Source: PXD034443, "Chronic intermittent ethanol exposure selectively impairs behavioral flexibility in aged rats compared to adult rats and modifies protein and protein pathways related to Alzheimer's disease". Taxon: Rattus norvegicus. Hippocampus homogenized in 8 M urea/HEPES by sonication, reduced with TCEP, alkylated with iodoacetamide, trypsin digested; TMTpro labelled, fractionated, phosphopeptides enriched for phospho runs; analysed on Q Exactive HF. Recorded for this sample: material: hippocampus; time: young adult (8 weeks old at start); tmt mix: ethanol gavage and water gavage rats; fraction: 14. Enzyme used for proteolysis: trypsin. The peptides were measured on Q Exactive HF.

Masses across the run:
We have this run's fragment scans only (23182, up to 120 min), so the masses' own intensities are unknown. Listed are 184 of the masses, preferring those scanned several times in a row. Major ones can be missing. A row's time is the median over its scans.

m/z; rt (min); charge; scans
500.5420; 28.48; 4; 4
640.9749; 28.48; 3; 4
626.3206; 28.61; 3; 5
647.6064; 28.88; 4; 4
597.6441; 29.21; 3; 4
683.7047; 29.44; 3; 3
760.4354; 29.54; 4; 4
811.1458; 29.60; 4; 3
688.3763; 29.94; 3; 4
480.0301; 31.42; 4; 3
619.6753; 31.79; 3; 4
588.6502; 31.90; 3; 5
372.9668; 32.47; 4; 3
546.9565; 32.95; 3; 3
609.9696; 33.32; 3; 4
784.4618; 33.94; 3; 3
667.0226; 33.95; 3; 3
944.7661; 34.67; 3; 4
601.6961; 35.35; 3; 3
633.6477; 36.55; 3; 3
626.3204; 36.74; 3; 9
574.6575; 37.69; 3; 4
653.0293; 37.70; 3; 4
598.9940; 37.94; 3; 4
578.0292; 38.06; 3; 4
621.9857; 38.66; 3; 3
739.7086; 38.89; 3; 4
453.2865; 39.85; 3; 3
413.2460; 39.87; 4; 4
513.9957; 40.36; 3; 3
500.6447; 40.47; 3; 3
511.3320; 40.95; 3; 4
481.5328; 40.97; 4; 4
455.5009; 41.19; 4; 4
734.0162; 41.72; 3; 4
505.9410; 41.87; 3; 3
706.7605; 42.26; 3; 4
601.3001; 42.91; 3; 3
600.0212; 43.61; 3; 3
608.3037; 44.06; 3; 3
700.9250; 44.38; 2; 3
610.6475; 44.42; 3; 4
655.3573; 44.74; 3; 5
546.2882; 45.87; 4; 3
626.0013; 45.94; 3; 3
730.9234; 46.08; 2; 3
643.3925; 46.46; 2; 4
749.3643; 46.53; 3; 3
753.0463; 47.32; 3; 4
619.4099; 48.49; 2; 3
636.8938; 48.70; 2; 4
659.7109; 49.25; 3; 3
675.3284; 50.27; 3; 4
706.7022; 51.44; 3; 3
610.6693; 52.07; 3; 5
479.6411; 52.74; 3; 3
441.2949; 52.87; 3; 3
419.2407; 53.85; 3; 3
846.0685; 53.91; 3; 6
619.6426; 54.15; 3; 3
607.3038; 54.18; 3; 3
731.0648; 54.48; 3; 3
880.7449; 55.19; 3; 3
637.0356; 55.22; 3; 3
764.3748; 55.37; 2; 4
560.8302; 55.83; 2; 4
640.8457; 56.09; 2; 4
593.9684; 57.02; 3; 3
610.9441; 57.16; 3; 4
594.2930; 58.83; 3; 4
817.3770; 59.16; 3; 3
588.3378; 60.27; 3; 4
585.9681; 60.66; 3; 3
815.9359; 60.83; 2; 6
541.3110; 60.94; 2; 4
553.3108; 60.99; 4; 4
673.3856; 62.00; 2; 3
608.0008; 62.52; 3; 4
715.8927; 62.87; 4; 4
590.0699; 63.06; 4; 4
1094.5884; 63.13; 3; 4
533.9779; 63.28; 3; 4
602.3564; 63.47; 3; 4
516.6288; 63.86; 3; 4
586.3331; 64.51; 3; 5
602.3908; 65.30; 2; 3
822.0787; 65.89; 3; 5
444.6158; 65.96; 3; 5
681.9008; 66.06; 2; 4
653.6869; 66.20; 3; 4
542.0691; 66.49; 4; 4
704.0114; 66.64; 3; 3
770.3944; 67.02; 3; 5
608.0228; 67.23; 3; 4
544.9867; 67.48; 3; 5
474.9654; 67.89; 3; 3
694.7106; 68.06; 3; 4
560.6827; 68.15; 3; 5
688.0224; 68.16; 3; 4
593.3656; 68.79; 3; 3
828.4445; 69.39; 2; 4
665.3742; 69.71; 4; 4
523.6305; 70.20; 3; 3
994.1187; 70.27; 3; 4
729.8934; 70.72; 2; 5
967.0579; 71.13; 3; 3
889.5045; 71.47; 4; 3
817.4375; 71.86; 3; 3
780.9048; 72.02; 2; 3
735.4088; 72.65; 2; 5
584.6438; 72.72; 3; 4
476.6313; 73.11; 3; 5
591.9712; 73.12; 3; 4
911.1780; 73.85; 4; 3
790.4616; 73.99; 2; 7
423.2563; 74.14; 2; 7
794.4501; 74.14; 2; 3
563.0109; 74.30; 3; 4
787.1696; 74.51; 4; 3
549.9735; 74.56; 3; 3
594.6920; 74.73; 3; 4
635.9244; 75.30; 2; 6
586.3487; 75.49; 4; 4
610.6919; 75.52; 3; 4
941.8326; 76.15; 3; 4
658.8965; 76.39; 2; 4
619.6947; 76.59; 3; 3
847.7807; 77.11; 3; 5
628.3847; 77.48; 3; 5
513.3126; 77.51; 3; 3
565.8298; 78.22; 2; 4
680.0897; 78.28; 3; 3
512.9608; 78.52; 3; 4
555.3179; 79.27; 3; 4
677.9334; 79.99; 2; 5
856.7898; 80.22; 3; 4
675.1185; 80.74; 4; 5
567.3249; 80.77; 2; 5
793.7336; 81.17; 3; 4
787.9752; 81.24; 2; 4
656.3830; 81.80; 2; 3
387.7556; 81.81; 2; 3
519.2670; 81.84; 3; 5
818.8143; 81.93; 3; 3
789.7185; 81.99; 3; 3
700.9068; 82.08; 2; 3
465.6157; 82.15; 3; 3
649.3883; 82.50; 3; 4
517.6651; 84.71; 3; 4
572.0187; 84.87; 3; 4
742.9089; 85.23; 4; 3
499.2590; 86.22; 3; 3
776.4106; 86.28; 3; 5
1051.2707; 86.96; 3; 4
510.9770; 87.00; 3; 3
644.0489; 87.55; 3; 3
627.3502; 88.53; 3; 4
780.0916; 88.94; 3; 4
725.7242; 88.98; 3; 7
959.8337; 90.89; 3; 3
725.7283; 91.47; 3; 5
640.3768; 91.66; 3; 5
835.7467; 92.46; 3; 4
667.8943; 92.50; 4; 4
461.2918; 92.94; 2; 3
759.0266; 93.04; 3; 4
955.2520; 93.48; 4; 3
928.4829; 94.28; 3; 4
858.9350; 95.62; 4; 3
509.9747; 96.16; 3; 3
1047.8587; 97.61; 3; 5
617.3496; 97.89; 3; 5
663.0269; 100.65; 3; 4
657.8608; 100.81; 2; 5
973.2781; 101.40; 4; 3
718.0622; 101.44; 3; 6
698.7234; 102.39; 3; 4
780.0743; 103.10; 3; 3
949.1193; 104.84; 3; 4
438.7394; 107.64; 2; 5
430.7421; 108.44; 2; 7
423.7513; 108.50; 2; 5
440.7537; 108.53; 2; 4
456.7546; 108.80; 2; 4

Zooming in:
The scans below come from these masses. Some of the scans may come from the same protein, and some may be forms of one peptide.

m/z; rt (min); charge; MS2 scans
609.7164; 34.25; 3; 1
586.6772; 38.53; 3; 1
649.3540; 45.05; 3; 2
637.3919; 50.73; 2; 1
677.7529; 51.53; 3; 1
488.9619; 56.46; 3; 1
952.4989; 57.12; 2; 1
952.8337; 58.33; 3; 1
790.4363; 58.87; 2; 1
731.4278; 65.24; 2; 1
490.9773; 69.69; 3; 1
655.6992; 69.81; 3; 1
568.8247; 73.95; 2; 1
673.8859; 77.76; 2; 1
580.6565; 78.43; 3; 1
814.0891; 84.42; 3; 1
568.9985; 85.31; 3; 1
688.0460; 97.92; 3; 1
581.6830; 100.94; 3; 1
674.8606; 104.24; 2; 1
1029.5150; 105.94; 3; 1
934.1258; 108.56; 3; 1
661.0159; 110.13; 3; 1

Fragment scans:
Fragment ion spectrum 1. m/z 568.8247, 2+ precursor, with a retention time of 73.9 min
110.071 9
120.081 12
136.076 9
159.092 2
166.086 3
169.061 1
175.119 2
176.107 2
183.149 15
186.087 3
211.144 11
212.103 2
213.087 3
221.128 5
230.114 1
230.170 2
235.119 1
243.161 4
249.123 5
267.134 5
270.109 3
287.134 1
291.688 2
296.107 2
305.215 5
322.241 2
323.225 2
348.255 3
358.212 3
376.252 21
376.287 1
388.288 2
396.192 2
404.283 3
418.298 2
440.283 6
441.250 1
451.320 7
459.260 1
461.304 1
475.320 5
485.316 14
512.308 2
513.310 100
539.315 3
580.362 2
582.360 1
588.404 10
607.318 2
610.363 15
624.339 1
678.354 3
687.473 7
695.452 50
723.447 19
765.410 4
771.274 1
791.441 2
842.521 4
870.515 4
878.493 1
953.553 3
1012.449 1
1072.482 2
Ranked matches: {"[+304.2071]-AHPLFTF": "98%"}
Annotated peaks: 110.071 H immonium; 120.081 F immonium; 166.086 y1; 183.149 internal-PL-28; 211.144 internal-PL; 235.119 internal-HP; 249.123 y2-18; 267.134 y2; 305.215 cleaved tag; 348.255 a1; 358.212 internal-PLF; 376.252 b1; 396.192 y3-18; 459.260 internal-PLFT; 485.316 a2; 513.310 b2; 610.363 b3; 624.339 y5; 695.452 a4; 723.447 b4; 842.521 a5; 870.515 b5; 953.553 b6-18

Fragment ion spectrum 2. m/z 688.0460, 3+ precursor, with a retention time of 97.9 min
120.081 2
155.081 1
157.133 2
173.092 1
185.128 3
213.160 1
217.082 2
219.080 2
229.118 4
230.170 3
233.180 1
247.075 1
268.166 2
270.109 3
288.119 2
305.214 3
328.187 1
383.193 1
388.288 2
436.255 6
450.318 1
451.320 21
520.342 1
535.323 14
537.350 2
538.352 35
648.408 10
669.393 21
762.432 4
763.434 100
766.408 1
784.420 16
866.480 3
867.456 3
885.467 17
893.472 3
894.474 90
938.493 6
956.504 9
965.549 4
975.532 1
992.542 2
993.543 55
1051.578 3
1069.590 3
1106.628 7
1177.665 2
Ranked matches: {"[+304.2071]-MVIDMVLATDMSK[+304.2071]": "99%"}
Annotated peaks: 155.081 internal-AT-18; 157.133 internal-LA-28; 173.092 internal-AT; 185.128 internal-LA; 213.160 internal-VI; 217.082 internal-TD; 219.080 internal-MS; 229.118 internal-ID; 247.075 internal-DM; 270.109 internal-ATD-18; 288.119 internal-ATD; 305.214 cleaved tag; 328.187 internal-VID; 436.255 b1; 451.320 y1; 520.342 y2-18; 535.323 b2; 538.352 y2; 648.408 b3; 669.393 y3; 763.434 b4; 766.408 y4-18; 784.420 y4; 866.480 a5; 867.456 y5-18; 885.467 y5; 894.474 b5; 938.493 y6-18; 956.504 y6; 965.549 a6; 975.532 b6-18; 993.543 b6; 1051.578 y7-18; 1069.590 y7; 1106.628 b7; 1177.665 b8

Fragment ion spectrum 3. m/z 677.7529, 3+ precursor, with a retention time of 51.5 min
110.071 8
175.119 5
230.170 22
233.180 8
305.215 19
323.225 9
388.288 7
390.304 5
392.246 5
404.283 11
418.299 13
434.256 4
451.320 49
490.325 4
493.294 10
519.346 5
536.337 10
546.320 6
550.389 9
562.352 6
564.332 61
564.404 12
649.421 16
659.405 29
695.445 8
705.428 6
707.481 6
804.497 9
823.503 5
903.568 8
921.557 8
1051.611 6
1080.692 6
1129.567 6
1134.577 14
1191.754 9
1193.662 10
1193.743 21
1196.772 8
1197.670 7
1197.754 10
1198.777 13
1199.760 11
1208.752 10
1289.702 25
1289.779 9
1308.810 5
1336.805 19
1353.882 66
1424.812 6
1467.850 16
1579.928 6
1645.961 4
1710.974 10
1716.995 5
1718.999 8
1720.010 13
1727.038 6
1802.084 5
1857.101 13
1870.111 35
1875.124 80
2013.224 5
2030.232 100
Ranked matches: {"[+304.2071]-EK[+304.2071]LTQQMIK[+304.2071]": "90%"}
Annotated peaks: 305.215 cleaved tag; 434.256 b1; 451.320 y1; 490.325 b3(2+); 564.404 y2; 695.445 y3; 823.503 y4; 1080.692 b4; 1208.752 b5; 1308.810 a6; 1336.805 b6; 1467.850 b7

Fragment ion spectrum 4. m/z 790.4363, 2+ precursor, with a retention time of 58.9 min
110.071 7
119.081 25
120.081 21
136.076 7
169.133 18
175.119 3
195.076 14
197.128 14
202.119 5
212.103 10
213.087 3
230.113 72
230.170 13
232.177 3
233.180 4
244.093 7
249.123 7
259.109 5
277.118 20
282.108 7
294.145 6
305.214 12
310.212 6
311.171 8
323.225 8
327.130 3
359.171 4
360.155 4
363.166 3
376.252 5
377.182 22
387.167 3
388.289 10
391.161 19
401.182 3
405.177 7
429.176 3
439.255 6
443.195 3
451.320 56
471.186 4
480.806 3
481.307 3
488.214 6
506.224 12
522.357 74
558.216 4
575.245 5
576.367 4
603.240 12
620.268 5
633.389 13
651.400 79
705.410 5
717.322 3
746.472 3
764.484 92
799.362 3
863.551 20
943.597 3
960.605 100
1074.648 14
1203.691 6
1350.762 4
Ranked matches: {"TQFENPVLEAK[+304.2071]": "99%"}
Annotated peaks: 120.081 F immonium; 169.133 internal-PV-28; 197.128 internal-PV; 202.119 a2; 212.103 b2-18; 213.087 b2-17; 230.113 b2; 244.093 internal-EN; 249.123 internal-FE-28; 259.109 internal-FE-18; 277.118 internal-FE; 305.214 cleaved tag; 310.212 internal-PVL; 311.171 internal-NPV; 359.171 b3-18; 360.155 b3-17; 377.182 b3; 387.167 internal-QFE-18; 391.161 internal-FEN; 405.177 internal-QFE; 439.255 internal-PVLE; 451.320 y1; 480.806 y6(2+); 481.307 y6(2+) isotope; 488.214 b4-18; 506.224 b4; 522.357 y2; 603.240 b5-17; 620.268 b5; 633.389 y3-18; 651.400 y3; 717.322 b6; 746.472 y4-18; 764.484 y4; 799.362 b7-17; 863.551 y5; 960.605 y6; 1074.648 y7; 1203.691 y8; 1350.762 y9

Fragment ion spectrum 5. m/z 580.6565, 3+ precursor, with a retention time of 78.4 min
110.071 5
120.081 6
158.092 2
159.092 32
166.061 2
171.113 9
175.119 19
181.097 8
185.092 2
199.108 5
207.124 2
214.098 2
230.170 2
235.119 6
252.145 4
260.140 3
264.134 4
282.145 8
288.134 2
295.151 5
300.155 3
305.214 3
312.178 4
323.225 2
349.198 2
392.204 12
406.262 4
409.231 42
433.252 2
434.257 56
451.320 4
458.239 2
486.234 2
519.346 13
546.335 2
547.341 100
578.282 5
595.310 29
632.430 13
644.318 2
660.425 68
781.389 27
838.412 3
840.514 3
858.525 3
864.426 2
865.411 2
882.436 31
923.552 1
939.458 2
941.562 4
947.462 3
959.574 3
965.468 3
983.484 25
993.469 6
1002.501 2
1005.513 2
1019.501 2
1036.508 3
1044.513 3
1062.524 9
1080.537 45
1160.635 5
Ranked matches: {"[+304.2071]-ELIPTTWWPHR": "99%"}
Annotated peaks: 110.071 H immonium; 158.092 y1-17; 159.092 W immonium; 171.113 internal-PT-28; 175.119 y1; 181.097 internal-PT-18; 199.108 internal-PT; 207.124 internal-PH-28; 235.119 internal-PH; 260.140 internal-TW-28; 282.145 internal-PTT-18; 288.134 internal-TW; 295.151 y2-17; 300.155 internal-PTT; 305.214 cleaved tag; 312.178 y2; 392.204 y3-17; 406.262 a1; 409.231 y3; 434.257 b1; 486.234 internal-PTTW; 519.346 a2; 547.341 b2; 578.282 y4-17; 595.310 y4; 632.430 a3; 660.425 b3; 781.389 y5; 840.514 b5-18; 858.525 b5; 864.426 y6-18; 865.411 y6-17; 882.436 y6; 941.562 b6-18; 959.574 b6; 965.468 y7-18; 983.484 y7; 1062.524 y8-18; 1080.537 y8

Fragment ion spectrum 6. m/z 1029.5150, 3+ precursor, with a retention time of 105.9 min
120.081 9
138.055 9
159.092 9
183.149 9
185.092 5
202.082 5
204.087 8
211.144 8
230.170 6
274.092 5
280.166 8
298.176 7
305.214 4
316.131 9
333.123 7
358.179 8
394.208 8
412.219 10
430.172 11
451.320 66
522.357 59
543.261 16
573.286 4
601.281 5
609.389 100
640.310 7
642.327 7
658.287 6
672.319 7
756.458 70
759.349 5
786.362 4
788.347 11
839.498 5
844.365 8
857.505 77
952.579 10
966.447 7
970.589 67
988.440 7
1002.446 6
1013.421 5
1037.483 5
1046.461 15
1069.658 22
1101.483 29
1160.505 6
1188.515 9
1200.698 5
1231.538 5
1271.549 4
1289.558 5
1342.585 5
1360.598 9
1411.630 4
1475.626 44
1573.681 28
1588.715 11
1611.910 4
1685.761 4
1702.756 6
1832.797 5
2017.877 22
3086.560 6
Ranked matches: {"WENPLM[+15.9949]GWASTADPLSNMVLTFSAK[+304.2071]": "95%"}
Annotated peaks: 120.081 F immonium; 159.092 W immonium; 183.149 internal-PL-28; 202.082 internal-SN; 211.144 internal-PL; 280.166 internal-PLS-18; 298.176 internal-PLS; 305.214 cleaved tag; 316.131 b2; 333.123 internal-SNM; 358.179 internal-PLM[+15.9949]; 412.219 internal-PLSN; 430.172 b3; 451.320 y1; 522.357 y2; 543.261 internal-PLSNM; 601.281 internal-PLM[+15.9949]GW; 609.389 y3; 640.310 b5; 642.327 internal-PLSNMV; 672.319 internal-PLM[+15.9949]GWA; 756.458 y4; 839.498 y5-18; 844.365 b7; 857.505 y5; 952.579 y6-18; 966.447 b8-64; 970.589 y6; 1013.421 b8-17; 1037.483 b9-64; 1069.658 y7; 1101.483 b9; 1188.515 b10; 1200.698 y8; 1271.549 b11-18; 1289.558 b11; 1342.585 b12-18; 1360.598 b12; 1411.630 b13-64; 1475.626 b13; 1611.910 y12; 1685.761 b15; 2017.877 b18

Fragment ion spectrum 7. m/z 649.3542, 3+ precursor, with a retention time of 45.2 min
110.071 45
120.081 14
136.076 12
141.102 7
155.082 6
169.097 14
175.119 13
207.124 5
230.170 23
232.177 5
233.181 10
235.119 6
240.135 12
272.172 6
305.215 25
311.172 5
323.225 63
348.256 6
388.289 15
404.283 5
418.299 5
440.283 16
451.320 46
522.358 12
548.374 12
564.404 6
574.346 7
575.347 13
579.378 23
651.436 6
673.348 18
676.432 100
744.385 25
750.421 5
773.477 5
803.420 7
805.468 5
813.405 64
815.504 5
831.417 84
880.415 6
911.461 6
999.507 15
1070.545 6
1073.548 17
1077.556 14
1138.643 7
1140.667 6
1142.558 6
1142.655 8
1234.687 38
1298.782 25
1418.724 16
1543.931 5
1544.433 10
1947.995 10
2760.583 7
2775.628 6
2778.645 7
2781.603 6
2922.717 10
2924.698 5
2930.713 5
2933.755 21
Ranked matches: {"[+304.2071]-VN[-17.0265]GDASPAAAEPGAK[+304.2071]": "35%"}
Annotated peaks: 141.102 internal-PA-28; 155.082 internal-PG; 169.097 internal-PA; 240.135 internal-PAA; 305.215 cleaved tag; 311.172 internal-PAAA; 404.283 b1; 451.320 y1; 522.358 y2; 579.378 y3; 673.348 b4; 676.432 y4; 744.385 b5; 803.420 a6; 805.468 y5; 813.405 b6-18; 831.417 b6; 999.507 b8; 1070.545 b9

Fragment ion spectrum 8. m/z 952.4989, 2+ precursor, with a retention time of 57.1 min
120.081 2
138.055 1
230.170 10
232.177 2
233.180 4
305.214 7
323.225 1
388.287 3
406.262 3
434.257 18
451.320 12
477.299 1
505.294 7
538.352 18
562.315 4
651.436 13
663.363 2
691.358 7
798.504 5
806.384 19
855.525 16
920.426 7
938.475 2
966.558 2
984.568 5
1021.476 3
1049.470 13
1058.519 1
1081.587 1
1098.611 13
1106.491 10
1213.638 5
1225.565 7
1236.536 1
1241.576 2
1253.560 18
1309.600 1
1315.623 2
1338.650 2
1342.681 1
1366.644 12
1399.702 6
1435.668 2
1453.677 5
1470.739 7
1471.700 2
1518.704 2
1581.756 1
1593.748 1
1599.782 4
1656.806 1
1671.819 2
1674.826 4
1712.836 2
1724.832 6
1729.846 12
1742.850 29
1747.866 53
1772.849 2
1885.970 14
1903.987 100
Ranked matches: {"[+304.2071]-EAGEDNEGFLSK[+304.2071]": "99%"}
Annotated peaks: 120.081 F immonium; 305.214 cleaved tag; 406.262 a1; 434.257 b1; 451.320 y1; 477.299 a2; 505.294 b2; 538.352 y2; 562.315 b3; 651.436 y3; 663.363 a4; 691.358 b4; 798.504 y4; 806.384 b5; 855.525 y5; 920.426 b6; 966.558 y6-18; 984.568 y6; 1021.476 a7; 1049.470 b7; 1081.587 y7-17; 1098.611 y7; 1106.491 b8; 1213.638 y8; 1225.565 a9; 1236.536 b9-17; 1253.560 b9; 1338.650 a10; 1342.681 y9; 1366.644 b10; 1399.702 y10; 1435.668 b11-18; 1453.677 b11; 1470.739 y11; 1903.987 parent

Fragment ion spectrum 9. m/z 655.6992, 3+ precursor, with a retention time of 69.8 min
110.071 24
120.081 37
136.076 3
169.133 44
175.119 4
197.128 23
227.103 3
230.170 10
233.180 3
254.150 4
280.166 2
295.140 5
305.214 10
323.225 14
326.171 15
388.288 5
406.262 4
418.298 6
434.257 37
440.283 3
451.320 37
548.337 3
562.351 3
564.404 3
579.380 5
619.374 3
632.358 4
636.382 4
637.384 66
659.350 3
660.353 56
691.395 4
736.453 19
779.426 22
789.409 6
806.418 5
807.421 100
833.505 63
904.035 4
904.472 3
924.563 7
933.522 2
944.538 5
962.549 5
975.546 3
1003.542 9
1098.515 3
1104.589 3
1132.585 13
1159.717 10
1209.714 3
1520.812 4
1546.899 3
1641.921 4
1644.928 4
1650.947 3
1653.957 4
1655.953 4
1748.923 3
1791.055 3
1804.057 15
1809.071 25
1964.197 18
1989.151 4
Ranked matches: {"[+304.2071]-EPEFPVEPVGEK[+304.2071]": "99%"}
Annotated peaks: 120.081 F immonium; 169.133 internal-PV-28; 197.128 internal-PV; 227.103 internal-PE; 254.150 internal-PVG; 305.214 cleaved tag; 326.171 internal-PVE; 406.262 a1; 434.257 b1; 451.320 y1; 562.351 y2-18; 619.374 y3-18; 632.358 a3; 637.384 y3; 660.353 b3; 736.453 y4; 779.426 a4; 789.409 b4-18; 807.421 b4; 833.505 y5; 904.472 b5; 944.538 y6-18; 962.549 y6; 975.546 a6; 1003.542 b6; 1104.589 a7; 1132.585 b7

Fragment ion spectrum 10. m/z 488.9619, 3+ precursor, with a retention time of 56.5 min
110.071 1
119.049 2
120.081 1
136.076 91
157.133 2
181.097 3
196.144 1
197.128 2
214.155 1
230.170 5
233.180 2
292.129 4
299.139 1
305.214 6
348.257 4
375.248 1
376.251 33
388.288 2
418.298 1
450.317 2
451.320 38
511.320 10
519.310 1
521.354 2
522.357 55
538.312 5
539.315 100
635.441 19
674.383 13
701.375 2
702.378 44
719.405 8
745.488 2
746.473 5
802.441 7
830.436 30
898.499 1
Ranked matches: {"[+304.2071]-AYYQLAK[+304.2071]": "99%"}
Annotated peaks: 136.076 Y immonium; 292.129 internal-YQ; 305.214 cleaved tag; 348.257 a1; 376.251 b1; 451.320 y1; 511.320 a2; 522.357 y2; 539.315 b2; 635.441 y3; 674.383 a3; 702.378 b3; 745.488 y4-18; 746.473 y4-17; 802.441 a4; 830.436 b4

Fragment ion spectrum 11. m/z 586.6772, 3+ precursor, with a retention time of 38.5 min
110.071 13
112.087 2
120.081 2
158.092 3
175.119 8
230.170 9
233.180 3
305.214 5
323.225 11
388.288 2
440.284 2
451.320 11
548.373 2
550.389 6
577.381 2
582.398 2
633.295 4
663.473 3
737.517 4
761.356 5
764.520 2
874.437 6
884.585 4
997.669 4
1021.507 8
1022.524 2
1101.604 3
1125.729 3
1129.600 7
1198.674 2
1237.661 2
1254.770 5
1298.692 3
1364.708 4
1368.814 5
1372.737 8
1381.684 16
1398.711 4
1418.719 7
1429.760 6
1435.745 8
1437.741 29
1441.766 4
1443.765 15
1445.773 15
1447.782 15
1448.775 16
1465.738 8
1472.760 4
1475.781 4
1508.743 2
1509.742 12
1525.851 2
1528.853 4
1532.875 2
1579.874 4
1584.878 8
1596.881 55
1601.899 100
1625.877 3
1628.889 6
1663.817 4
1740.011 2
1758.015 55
Ranked matches: {"[+304.2071]-K[+304.2071]FLQENASGR": "90%"}
Annotated peaks: 112.087 R-17 immonium; 120.081 F immonium; 158.092 y1-17; 175.119 y1; 305.214 cleaved tag; 633.295 y6; 737.517 b1; 761.356 y7; 874.437 y8; 884.585 b2; 997.669 b3; 1021.507 y9; 1125.729 b4; 1254.770 b5; 1368.814 b6; 1758.015 parent

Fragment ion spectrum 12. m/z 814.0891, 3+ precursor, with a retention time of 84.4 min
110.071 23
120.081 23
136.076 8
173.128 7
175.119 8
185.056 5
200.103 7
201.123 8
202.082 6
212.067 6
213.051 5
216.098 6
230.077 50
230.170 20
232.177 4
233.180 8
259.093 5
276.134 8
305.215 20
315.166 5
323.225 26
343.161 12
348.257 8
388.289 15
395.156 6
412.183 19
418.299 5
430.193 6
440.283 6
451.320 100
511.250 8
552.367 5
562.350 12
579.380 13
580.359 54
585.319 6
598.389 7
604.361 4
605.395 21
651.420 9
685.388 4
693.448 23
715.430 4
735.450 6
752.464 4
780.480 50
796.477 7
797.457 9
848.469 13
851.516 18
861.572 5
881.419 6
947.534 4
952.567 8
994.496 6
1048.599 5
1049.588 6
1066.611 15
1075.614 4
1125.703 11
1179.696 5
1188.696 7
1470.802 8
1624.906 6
Ranked matches: {"DNISVEEFQAQINTASLEK[+304.2071]": "99%"}
Annotated peaks: 120.081 F immonium; 173.128 internal-IS-28; 200.103 internal-QA; 201.123 internal-IS; 202.082 a2; 212.067 b2-18; 213.051 b2-17; 216.098 internal-NT; 230.077 b2; 259.093 internal-EE; 276.134 internal-FQ; 305.215 cleaved tag; 315.166 a3; 343.161 b3; 412.183 b4-18; 430.193 b4; 451.320 y1; 511.250 b5-18; 562.350 y2-18; 580.359 y2; 693.448 y3; 780.480 y4; 851.516 y5; 952.567 y6; 1048.599 y7-18; 1049.588 y7-17; 1066.611 y7; 1179.696 y8

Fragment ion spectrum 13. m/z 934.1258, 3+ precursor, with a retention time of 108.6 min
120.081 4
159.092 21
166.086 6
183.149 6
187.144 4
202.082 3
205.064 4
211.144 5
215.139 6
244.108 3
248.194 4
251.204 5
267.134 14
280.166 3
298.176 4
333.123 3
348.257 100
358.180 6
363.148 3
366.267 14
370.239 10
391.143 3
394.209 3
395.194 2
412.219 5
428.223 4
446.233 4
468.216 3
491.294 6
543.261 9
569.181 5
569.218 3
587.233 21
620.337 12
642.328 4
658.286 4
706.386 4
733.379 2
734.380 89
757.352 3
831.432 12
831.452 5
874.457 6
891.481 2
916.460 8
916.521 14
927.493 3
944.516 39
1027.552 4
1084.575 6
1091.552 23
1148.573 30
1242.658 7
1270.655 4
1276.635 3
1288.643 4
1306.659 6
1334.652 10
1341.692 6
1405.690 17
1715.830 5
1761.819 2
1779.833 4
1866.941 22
Ranked matches: {"[+304.2071]-WENPLM[+15.9949]GWASTADPLSNMVLTF": "99%"}
Annotated peaks: 120.081 F immonium; 159.092 W immonium; 166.086 y1; 183.149 internal-PL-28; 187.144 internal-LT-28; 202.082 internal-SN; 205.064 internal-M[+15.9949]G; 211.144 internal-PL; 215.139 internal-LT; 244.108 internal-GW; 267.134 y2; 280.166 internal-PLS-18; 298.176 internal-PLS; 333.123 internal-SNM; 358.180 internal-PLM[+15.9949]; 391.143 internal-M[+15.9949]GW; 412.219 internal-PLSN; 491.294 b1; 543.261 internal-PLSNM; 620.337 b2; 642.328 internal-PLSNMV; 706.386 a3; 734.380 b3; 831.432 b4; 916.521 a5; 927.493 b5-17; 944.516 b5; 1027.552 b6-64; 1084.575 b7-64; 1091.552 b6; 1148.573 b7; 1270.655 b8-64; 1306.659 a8; 1334.652 b8; 1341.692 b9-64; 1405.690 b9; 1715.830 b13-64; 1761.819 b13-18; 1779.833 b13

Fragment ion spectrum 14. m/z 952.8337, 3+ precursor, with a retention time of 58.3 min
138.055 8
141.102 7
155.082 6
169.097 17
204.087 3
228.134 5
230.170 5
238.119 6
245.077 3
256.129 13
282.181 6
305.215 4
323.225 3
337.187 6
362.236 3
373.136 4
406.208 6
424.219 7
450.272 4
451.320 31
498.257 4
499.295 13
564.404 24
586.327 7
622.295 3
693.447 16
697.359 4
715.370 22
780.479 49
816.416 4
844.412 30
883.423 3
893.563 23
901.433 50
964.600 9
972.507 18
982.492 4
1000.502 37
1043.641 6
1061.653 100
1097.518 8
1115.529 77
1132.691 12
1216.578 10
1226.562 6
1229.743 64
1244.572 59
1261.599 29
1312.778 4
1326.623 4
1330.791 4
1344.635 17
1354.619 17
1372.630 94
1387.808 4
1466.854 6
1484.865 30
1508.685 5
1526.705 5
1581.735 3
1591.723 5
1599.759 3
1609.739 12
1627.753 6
Ranked matches: {"[+304.2071]-GHSEEGVDEQPGTPAPALSELK[+304.2071]": "99%"}
Annotated peaks: 141.102 internal-PA-28; 155.082 internal-PG; 169.097 internal-PA; 238.119 internal-PGT-18; 245.077 internal-DE; 256.129 internal-PGT; 282.181 internal-PAL; 305.215 cleaved tag; 337.187 internal-PAPA; 362.236 b1; 373.136 internal-DEQ; 424.219 internal-PGTPA; 450.272 internal-PAPAL; 451.320 y1; 498.257 internal-PALSE; 499.295 b2; 564.404 y2; 586.327 b3; 693.447 y3; 697.359 b4-18; 715.370 b4; 780.479 y4; 816.416 a5; 844.412 b5; 883.423 b6-18; 893.563 y5; 901.433 b6; 964.600 y6; 972.507 a7; 982.492 b7-18; 1000.502 b7; 1043.641 y7-18; 1061.653 y7; 1097.518 b8-18; 1115.529 b8; 1132.691 y8; 1216.578 a9; 1226.562 b9-18; 1229.743 y9; 1244.572 b9; 1312.778 y10-18; 1330.791 y10; 1344.635 a10; 1354.619 b10-18; 1372.630 b10; 1387.808 y11; 1466.854 y12-18; 1484.865 y12; 1508.685 b12-18; 1526.705 b12; 1599.759 a13; 1609.739 b13-18; 1627.753 b13

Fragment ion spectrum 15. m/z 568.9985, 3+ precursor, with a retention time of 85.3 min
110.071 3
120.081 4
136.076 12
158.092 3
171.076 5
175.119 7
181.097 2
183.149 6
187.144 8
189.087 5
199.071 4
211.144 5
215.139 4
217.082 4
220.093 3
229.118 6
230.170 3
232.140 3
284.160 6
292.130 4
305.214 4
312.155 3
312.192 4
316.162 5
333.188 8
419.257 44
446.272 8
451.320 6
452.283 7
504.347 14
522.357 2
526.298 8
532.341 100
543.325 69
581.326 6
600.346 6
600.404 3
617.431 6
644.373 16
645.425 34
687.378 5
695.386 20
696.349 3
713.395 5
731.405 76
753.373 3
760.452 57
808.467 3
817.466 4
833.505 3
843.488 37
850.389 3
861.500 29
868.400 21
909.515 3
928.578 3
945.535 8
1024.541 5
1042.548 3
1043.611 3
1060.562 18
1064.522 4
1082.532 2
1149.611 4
Ranked matches: {"[+304.2071]-NLIDTLSTPLTGR": "99%"}
Annotated peaks: 158.092 y1-17; 171.076 internal-ST-18; 175.119 y1; 183.149 internal-PL-28; 187.144 internal-TL-28; 189.087 internal-ST; 199.071 internal-DT-18; 211.144 internal-PL; 215.139 internal-TL; 217.082 internal-DT; 229.118 internal-ID; 232.140 y2; 305.214 cleaved tag; 312.192 internal-TPL; 316.162 y3-17; 333.188 y3; 419.257 b1; 446.272 y4; 504.347 a2; 526.298 y5-17; 532.341 b2; 543.325 y5; 617.431 a3; 644.373 y6; 645.425 b3; 713.395 y7-18; 731.405 y7; 760.452 b4; 833.505 a5; 843.488 b5-18; 861.500 b5; 945.535 y9; 1042.548 y10-18; 1043.611 b7-18; 1060.562 y10

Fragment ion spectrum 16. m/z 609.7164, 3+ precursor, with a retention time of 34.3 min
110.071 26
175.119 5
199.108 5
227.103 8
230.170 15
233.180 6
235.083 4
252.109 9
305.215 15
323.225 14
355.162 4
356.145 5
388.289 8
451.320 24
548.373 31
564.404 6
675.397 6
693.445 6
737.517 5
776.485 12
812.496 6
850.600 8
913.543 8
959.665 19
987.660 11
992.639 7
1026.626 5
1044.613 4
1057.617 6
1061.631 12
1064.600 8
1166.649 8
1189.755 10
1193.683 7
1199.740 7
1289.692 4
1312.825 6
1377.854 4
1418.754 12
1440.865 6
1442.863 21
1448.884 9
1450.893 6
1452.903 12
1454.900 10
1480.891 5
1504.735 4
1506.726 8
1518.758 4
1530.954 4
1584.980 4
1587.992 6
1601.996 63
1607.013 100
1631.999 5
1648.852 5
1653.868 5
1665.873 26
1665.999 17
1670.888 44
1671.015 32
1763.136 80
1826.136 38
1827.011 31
Ranked matches: {"[+304.2071]-K[+304.2071]LHM[+15.9949]ELK[+304.2071]": "90%"}
Annotated peaks: 110.071 H immonium; 305.215 cleaved tag; 451.320 y1; 564.404 y2; 693.445 y3; 737.517 b1; 776.485 y4-64; 850.600 b2; 913.543 y5-64; 959.665 a3; 987.660 b3; 1026.626 y6-64; 1199.740 b5-64; 1312.825 b6-64

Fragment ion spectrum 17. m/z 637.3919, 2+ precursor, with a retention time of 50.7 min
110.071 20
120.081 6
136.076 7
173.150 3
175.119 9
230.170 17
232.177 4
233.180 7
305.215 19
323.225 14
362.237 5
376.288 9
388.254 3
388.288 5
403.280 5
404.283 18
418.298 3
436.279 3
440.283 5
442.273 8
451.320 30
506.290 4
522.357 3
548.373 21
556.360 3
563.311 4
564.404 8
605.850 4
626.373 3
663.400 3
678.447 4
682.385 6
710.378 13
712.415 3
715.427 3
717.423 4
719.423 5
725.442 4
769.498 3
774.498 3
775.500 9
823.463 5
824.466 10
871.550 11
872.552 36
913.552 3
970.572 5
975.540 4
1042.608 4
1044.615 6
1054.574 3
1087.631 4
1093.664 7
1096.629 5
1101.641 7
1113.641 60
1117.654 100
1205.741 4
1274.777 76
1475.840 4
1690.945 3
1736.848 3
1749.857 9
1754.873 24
Ranked matches: {"[+304.2071]-GGSGFLK[+304.2071]": "90%"}
Annotated peaks: 120.081 F immonium; 305.215 cleaved tag; 362.237 b1; 451.320 y1; 506.290 b3; 563.311 b4; 564.404 y2; 682.385 a5; 710.378 b5; 823.463 b6

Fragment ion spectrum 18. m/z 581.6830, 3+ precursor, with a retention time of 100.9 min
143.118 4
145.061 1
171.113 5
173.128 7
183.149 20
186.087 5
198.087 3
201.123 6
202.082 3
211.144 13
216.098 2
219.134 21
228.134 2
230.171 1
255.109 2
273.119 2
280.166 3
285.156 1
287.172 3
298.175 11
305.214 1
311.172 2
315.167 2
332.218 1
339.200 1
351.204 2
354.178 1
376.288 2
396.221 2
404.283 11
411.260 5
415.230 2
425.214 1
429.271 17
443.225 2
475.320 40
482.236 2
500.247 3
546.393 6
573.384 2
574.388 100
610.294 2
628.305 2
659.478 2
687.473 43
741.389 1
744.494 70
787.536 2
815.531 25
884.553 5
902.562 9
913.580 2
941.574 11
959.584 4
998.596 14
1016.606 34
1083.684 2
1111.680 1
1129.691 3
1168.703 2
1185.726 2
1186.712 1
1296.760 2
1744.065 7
Ranked matches: {"[+304.2071]-VAVLGASGGIGQPLSL": "99%"}
Annotated peaks: 143.118 internal-AV-28; 145.061 internal-SG; 171.113 internal-AV; 183.149 internal-PL-28; 186.087 internal-GQ; 198.087 internal-GAS-18; 201.123 y2-18; 202.082 internal-SGG; 211.144 internal-PL; 216.098 internal-GAS; 219.134 y2; 228.134 internal-GGI; 273.119 internal-GASG; 280.166 internal-PLS-18; 285.156 internal-GGIG; 298.175 internal-PLS; 305.214 cleaved tag; 315.167 internal-SGGI; 332.218 y3; 339.200 internal-QPL; 376.288 a1; 396.221 internal-IGQP; 404.283 b1; 411.260 y4-18; 429.271 y4; 475.320 b2; 546.393 a3; 574.388 b3; 659.478 a4; 687.473 b4; 744.494 b5; 787.536 a6; 815.531 b6; 884.553 b7-18; 902.562 b7; 941.574 b8-18; 959.584 b8; 998.596 b9-18; 1016.606 b9; 1111.680 b10-18; 1129.691 b10; 1168.703 b11-18; 1186.712 b11; 1296.760 b12-18

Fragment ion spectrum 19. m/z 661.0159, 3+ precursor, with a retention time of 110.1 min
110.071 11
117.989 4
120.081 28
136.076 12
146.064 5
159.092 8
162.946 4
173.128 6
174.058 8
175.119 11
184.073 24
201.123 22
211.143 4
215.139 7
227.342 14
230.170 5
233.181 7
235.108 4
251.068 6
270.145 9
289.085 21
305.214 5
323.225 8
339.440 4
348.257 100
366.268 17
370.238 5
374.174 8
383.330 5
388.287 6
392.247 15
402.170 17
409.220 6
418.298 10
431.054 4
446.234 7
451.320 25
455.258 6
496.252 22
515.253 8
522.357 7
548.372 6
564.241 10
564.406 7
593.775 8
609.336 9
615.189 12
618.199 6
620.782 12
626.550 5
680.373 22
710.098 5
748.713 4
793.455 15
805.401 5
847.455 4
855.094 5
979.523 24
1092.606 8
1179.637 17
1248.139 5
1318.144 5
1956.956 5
Ranked matches: {"[+42.0106]-MDLISSLSLGELALSFSR": "99%"}
Annotated peaks: 120.081 F immonium; 146.064 a1; 174.058 b1; 175.119 y1; 289.085 b2; 374.174 a3; 402.170 b3; 409.220 y3; 496.252 y4; 515.253 b4; 609.336 y5; 680.373 y6; 793.455 y7; 979.523 y9; 1092.606 y10; 1179.637 y11

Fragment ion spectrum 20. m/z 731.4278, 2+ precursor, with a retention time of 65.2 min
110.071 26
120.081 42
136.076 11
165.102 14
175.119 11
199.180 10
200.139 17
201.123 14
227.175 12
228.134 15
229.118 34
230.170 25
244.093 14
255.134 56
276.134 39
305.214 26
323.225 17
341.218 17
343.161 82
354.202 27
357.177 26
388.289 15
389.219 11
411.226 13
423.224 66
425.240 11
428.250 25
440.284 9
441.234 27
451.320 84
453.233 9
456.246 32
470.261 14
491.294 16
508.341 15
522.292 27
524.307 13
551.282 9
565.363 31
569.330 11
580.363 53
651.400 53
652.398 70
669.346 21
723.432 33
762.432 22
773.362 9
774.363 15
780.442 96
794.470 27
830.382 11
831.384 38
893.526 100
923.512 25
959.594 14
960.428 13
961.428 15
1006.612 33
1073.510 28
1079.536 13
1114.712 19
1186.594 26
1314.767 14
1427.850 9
Ranked matches: {"VENLLLEAEK[+304.2071]": "99%"}
Annotated peaks: 201.123 a2; 229.118 b2; 305.214 cleaved tag; 341.218 internal-NLL; 343.161 b3; 357.177 internal-ENL; 428.250 a4; 451.320 y1; 456.246 b4; 470.261 internal-ENLL; 569.330 b5; 580.363 y2; 651.400 y3; 762.432 y4-18; 780.442 y4; 893.526 y5; 1006.612 y6

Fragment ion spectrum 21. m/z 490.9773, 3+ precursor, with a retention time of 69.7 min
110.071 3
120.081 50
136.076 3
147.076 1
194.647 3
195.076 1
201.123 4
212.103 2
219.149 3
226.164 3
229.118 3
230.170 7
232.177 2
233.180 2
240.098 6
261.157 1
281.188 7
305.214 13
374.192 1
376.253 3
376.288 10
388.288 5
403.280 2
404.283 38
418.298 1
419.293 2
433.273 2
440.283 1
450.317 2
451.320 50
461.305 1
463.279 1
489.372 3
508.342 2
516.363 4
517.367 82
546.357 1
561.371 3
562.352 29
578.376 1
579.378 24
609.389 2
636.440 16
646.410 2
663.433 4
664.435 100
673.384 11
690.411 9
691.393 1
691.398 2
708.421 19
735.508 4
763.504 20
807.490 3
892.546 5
Ranked matches: {"[+304.2071]-VLFVEQK[+304.2071]": "99%"}
Annotated peaks: 120.081 F immonium; 201.123 internal-VE-28; 226.164 y1(2+); 229.118 internal-VE; 305.214 cleaved tag; 376.288 a1; 404.283 b1; 451.320 y1; 489.372 a2; 517.367 b2; 561.371 y2-18; 562.352 y2-17; 579.378 y2; 636.440 a3; 664.435 b3; 690.411 y3-18; 691.393 y3-17; 708.421 y3; 735.508 a4; 763.504 b4; 807.490 y4; 892.546 b5

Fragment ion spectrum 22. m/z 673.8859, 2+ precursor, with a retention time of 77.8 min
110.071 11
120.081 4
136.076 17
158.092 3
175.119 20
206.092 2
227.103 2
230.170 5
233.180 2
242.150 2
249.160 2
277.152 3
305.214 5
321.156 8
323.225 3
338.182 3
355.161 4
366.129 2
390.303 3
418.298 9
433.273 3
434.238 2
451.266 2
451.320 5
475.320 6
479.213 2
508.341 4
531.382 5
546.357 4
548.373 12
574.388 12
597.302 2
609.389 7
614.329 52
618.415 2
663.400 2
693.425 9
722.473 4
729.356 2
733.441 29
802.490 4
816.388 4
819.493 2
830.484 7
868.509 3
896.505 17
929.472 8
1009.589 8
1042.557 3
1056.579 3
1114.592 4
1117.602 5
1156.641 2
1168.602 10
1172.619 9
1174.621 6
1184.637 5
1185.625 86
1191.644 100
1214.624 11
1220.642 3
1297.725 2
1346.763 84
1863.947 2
Ranked matches: {"[+304.2071]-LLSDYLYR": "99%"}
Annotated peaks: 136.076 Y immonium; 158.092 y1-17; 175.119 y1; 305.214 cleaved tag; 321.156 y2-17; 338.182 y2; 366.129 internal-SDY; 390.303 a1; 418.298 b1; 434.238 y3-17; 451.266 y3; 479.213 internal-LSDY; 531.382 b2; 597.302 y4-17; 614.329 y4; 618.415 b3; 729.356 y5; 733.441 b4; 816.388 y6; 868.509 a5; 896.505 b5; 929.472 y7; 1009.589 b6; 1346.763 parent

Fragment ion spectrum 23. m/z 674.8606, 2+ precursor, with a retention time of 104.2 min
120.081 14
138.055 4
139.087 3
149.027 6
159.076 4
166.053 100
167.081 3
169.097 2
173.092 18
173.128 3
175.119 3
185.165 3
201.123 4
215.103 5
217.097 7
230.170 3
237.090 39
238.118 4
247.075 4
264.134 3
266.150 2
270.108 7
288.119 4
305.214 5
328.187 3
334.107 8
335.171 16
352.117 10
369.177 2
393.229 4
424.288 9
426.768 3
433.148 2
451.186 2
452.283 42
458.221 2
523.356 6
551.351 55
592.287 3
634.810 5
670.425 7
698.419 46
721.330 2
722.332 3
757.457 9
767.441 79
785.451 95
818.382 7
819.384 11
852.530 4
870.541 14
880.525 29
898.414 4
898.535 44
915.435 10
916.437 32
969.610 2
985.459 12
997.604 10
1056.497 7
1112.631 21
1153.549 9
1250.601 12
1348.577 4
Ranked matches: {"[+304.2071]-FVFSLVDAM[+15.9949]": "99%"}
Annotated peaks: 120.081 F immonium; 166.053 y1; 173.092 y2-64; 173.128 internal-SL-28; 201.123 internal-SL; 215.103 internal-VD; 237.090 y2; 288.119 y3-64; 305.214 cleaved tag; 328.187 internal-LVD; 334.107 y3-18; 352.117 y3; 424.288 a1; 451.186 y4; 452.283 b1; 523.356 a2; 551.351 b2; 670.425 a3; 698.419 b3; 757.457 a4; 767.441 b4-18; 785.451 b4; 870.541 a5; 880.525 b5-18; 898.535 b5; 969.610 a6; 997.604 b6; 1112.631 b7

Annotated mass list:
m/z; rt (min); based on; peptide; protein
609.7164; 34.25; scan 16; [+304.2071]-K[+304.2071]LHM[+15.9949]ELK[+304.2071]; Rock2
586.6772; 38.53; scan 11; [+304.2071]-K[+304.2071]FLQENASGR; Rnf123
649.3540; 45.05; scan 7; [+304.2071]-VN[-17.0265]GDASPAAAEPGAK[+304.2071] (only a guess); Marcks, if the peptide is right
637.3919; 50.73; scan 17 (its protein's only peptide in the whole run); [+304.2071]-GGSGFLK[+304.2071]; Heatr5b (rests on one peptide)
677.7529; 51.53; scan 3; [+304.2071]-EK[+304.2071]LTQQMIK[+304.2071]; Rock2
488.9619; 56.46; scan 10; [+304.2071]-AYYQLAK[+304.2071]; Dnaja3
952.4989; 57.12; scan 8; [+304.2071]-EAGEDNEGFLSK[+304.2071]; Dnaja3
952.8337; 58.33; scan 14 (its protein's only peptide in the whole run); [+304.2071]-GHSEEGVDEQPGTPAPALSELK[+304.2071]; Uncharacterized protein RGD1560195_predicted (A6J1L8) (rests on one peptide)
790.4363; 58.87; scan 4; TQFENPVLEAK[+304.2071]; Magi2
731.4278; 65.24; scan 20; VENLLLEAEK[+304.2071]; Rock2
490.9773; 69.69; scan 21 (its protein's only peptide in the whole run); [+304.2071]-VLFVEQK[+304.2071]; Mrpl33 (rests on one peptide)
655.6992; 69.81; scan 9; [+304.2071]-EPEFPVEPVGEK[+304.2071]; Rock2
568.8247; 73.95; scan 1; [+304.2071]-AHPLFTF; Gpx1
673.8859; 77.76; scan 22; [+304.2071]-LLSDYLYR; Rnf123
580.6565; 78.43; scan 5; [+304.2071]-ELIPTTWWPHR; Rnf123
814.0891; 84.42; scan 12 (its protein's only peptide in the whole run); DNISVEEFQAQINTASLEK[+304.2071]; Prex2 (rests on one peptide)
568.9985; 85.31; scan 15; [+304.2071]-NLIDTLSTPLTGR; Arfgef3
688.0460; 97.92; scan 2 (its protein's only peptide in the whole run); [+304.2071]-MVIDMVLATDMSK[+304.2071]; Pde4a (or a close relative) (rests on one peptide)
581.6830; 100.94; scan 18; [+304.2071]-VAVLGASGGIGQPLSL; Mdh2
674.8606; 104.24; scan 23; [+304.2071]-FVFSLVDAM[+15.9949]; Mdh2
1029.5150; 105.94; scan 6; WENPLM[+15.9949]GWASTADPLSNMVLTFSAK[+304.2071]; Ndufs4
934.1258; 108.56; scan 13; [+304.2071]-WENPLM[+15.9949]GWASTADPLSNMVLTF; Ndufs4
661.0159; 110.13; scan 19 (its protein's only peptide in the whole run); [+42.0106]-MDLISSLSLGELALSFSR; Tmem38a (rests on one peptide)

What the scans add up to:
- Scans 3, 9, 16 and 20: 4 peptides of Rho-associated protein kinase 2 (Rock2, Q62868). These scans cover residues 750-759, 1065-1071, 1075-1083 and 1241-1252 of its 1388 residues.
- Scans 5, 11 and 22: 3 peptides of E3 ubiquitin-protein ligase RNF123 (Rnf123, D3ZXK7). These scans cover residues 34-41, 449-459 and 531-540 of its 1318 residues.
- Scans 6 and 13: 2 peptides of NADH dehydrogenase [ubiquinone] iron-sulfur protein 4, mitochondrial (Ndufs4, Q5XIF3). These scans cover residues 107-131 of its 175 residues.
- Scans 8 and 10: 2 peptides of DnaJ homolog subfamily A member 3, mitochondrial (Dnaja3, A6K4R9). These scans cover residues 112-118 and 462-473 of its 480 residues.
- Scans 18 and 23: 2 peptides of Malate dehydrogenase, mitochondrial (Mdh2, P04636). These scans cover residues 27-42 and 258-266 of its 338 residues.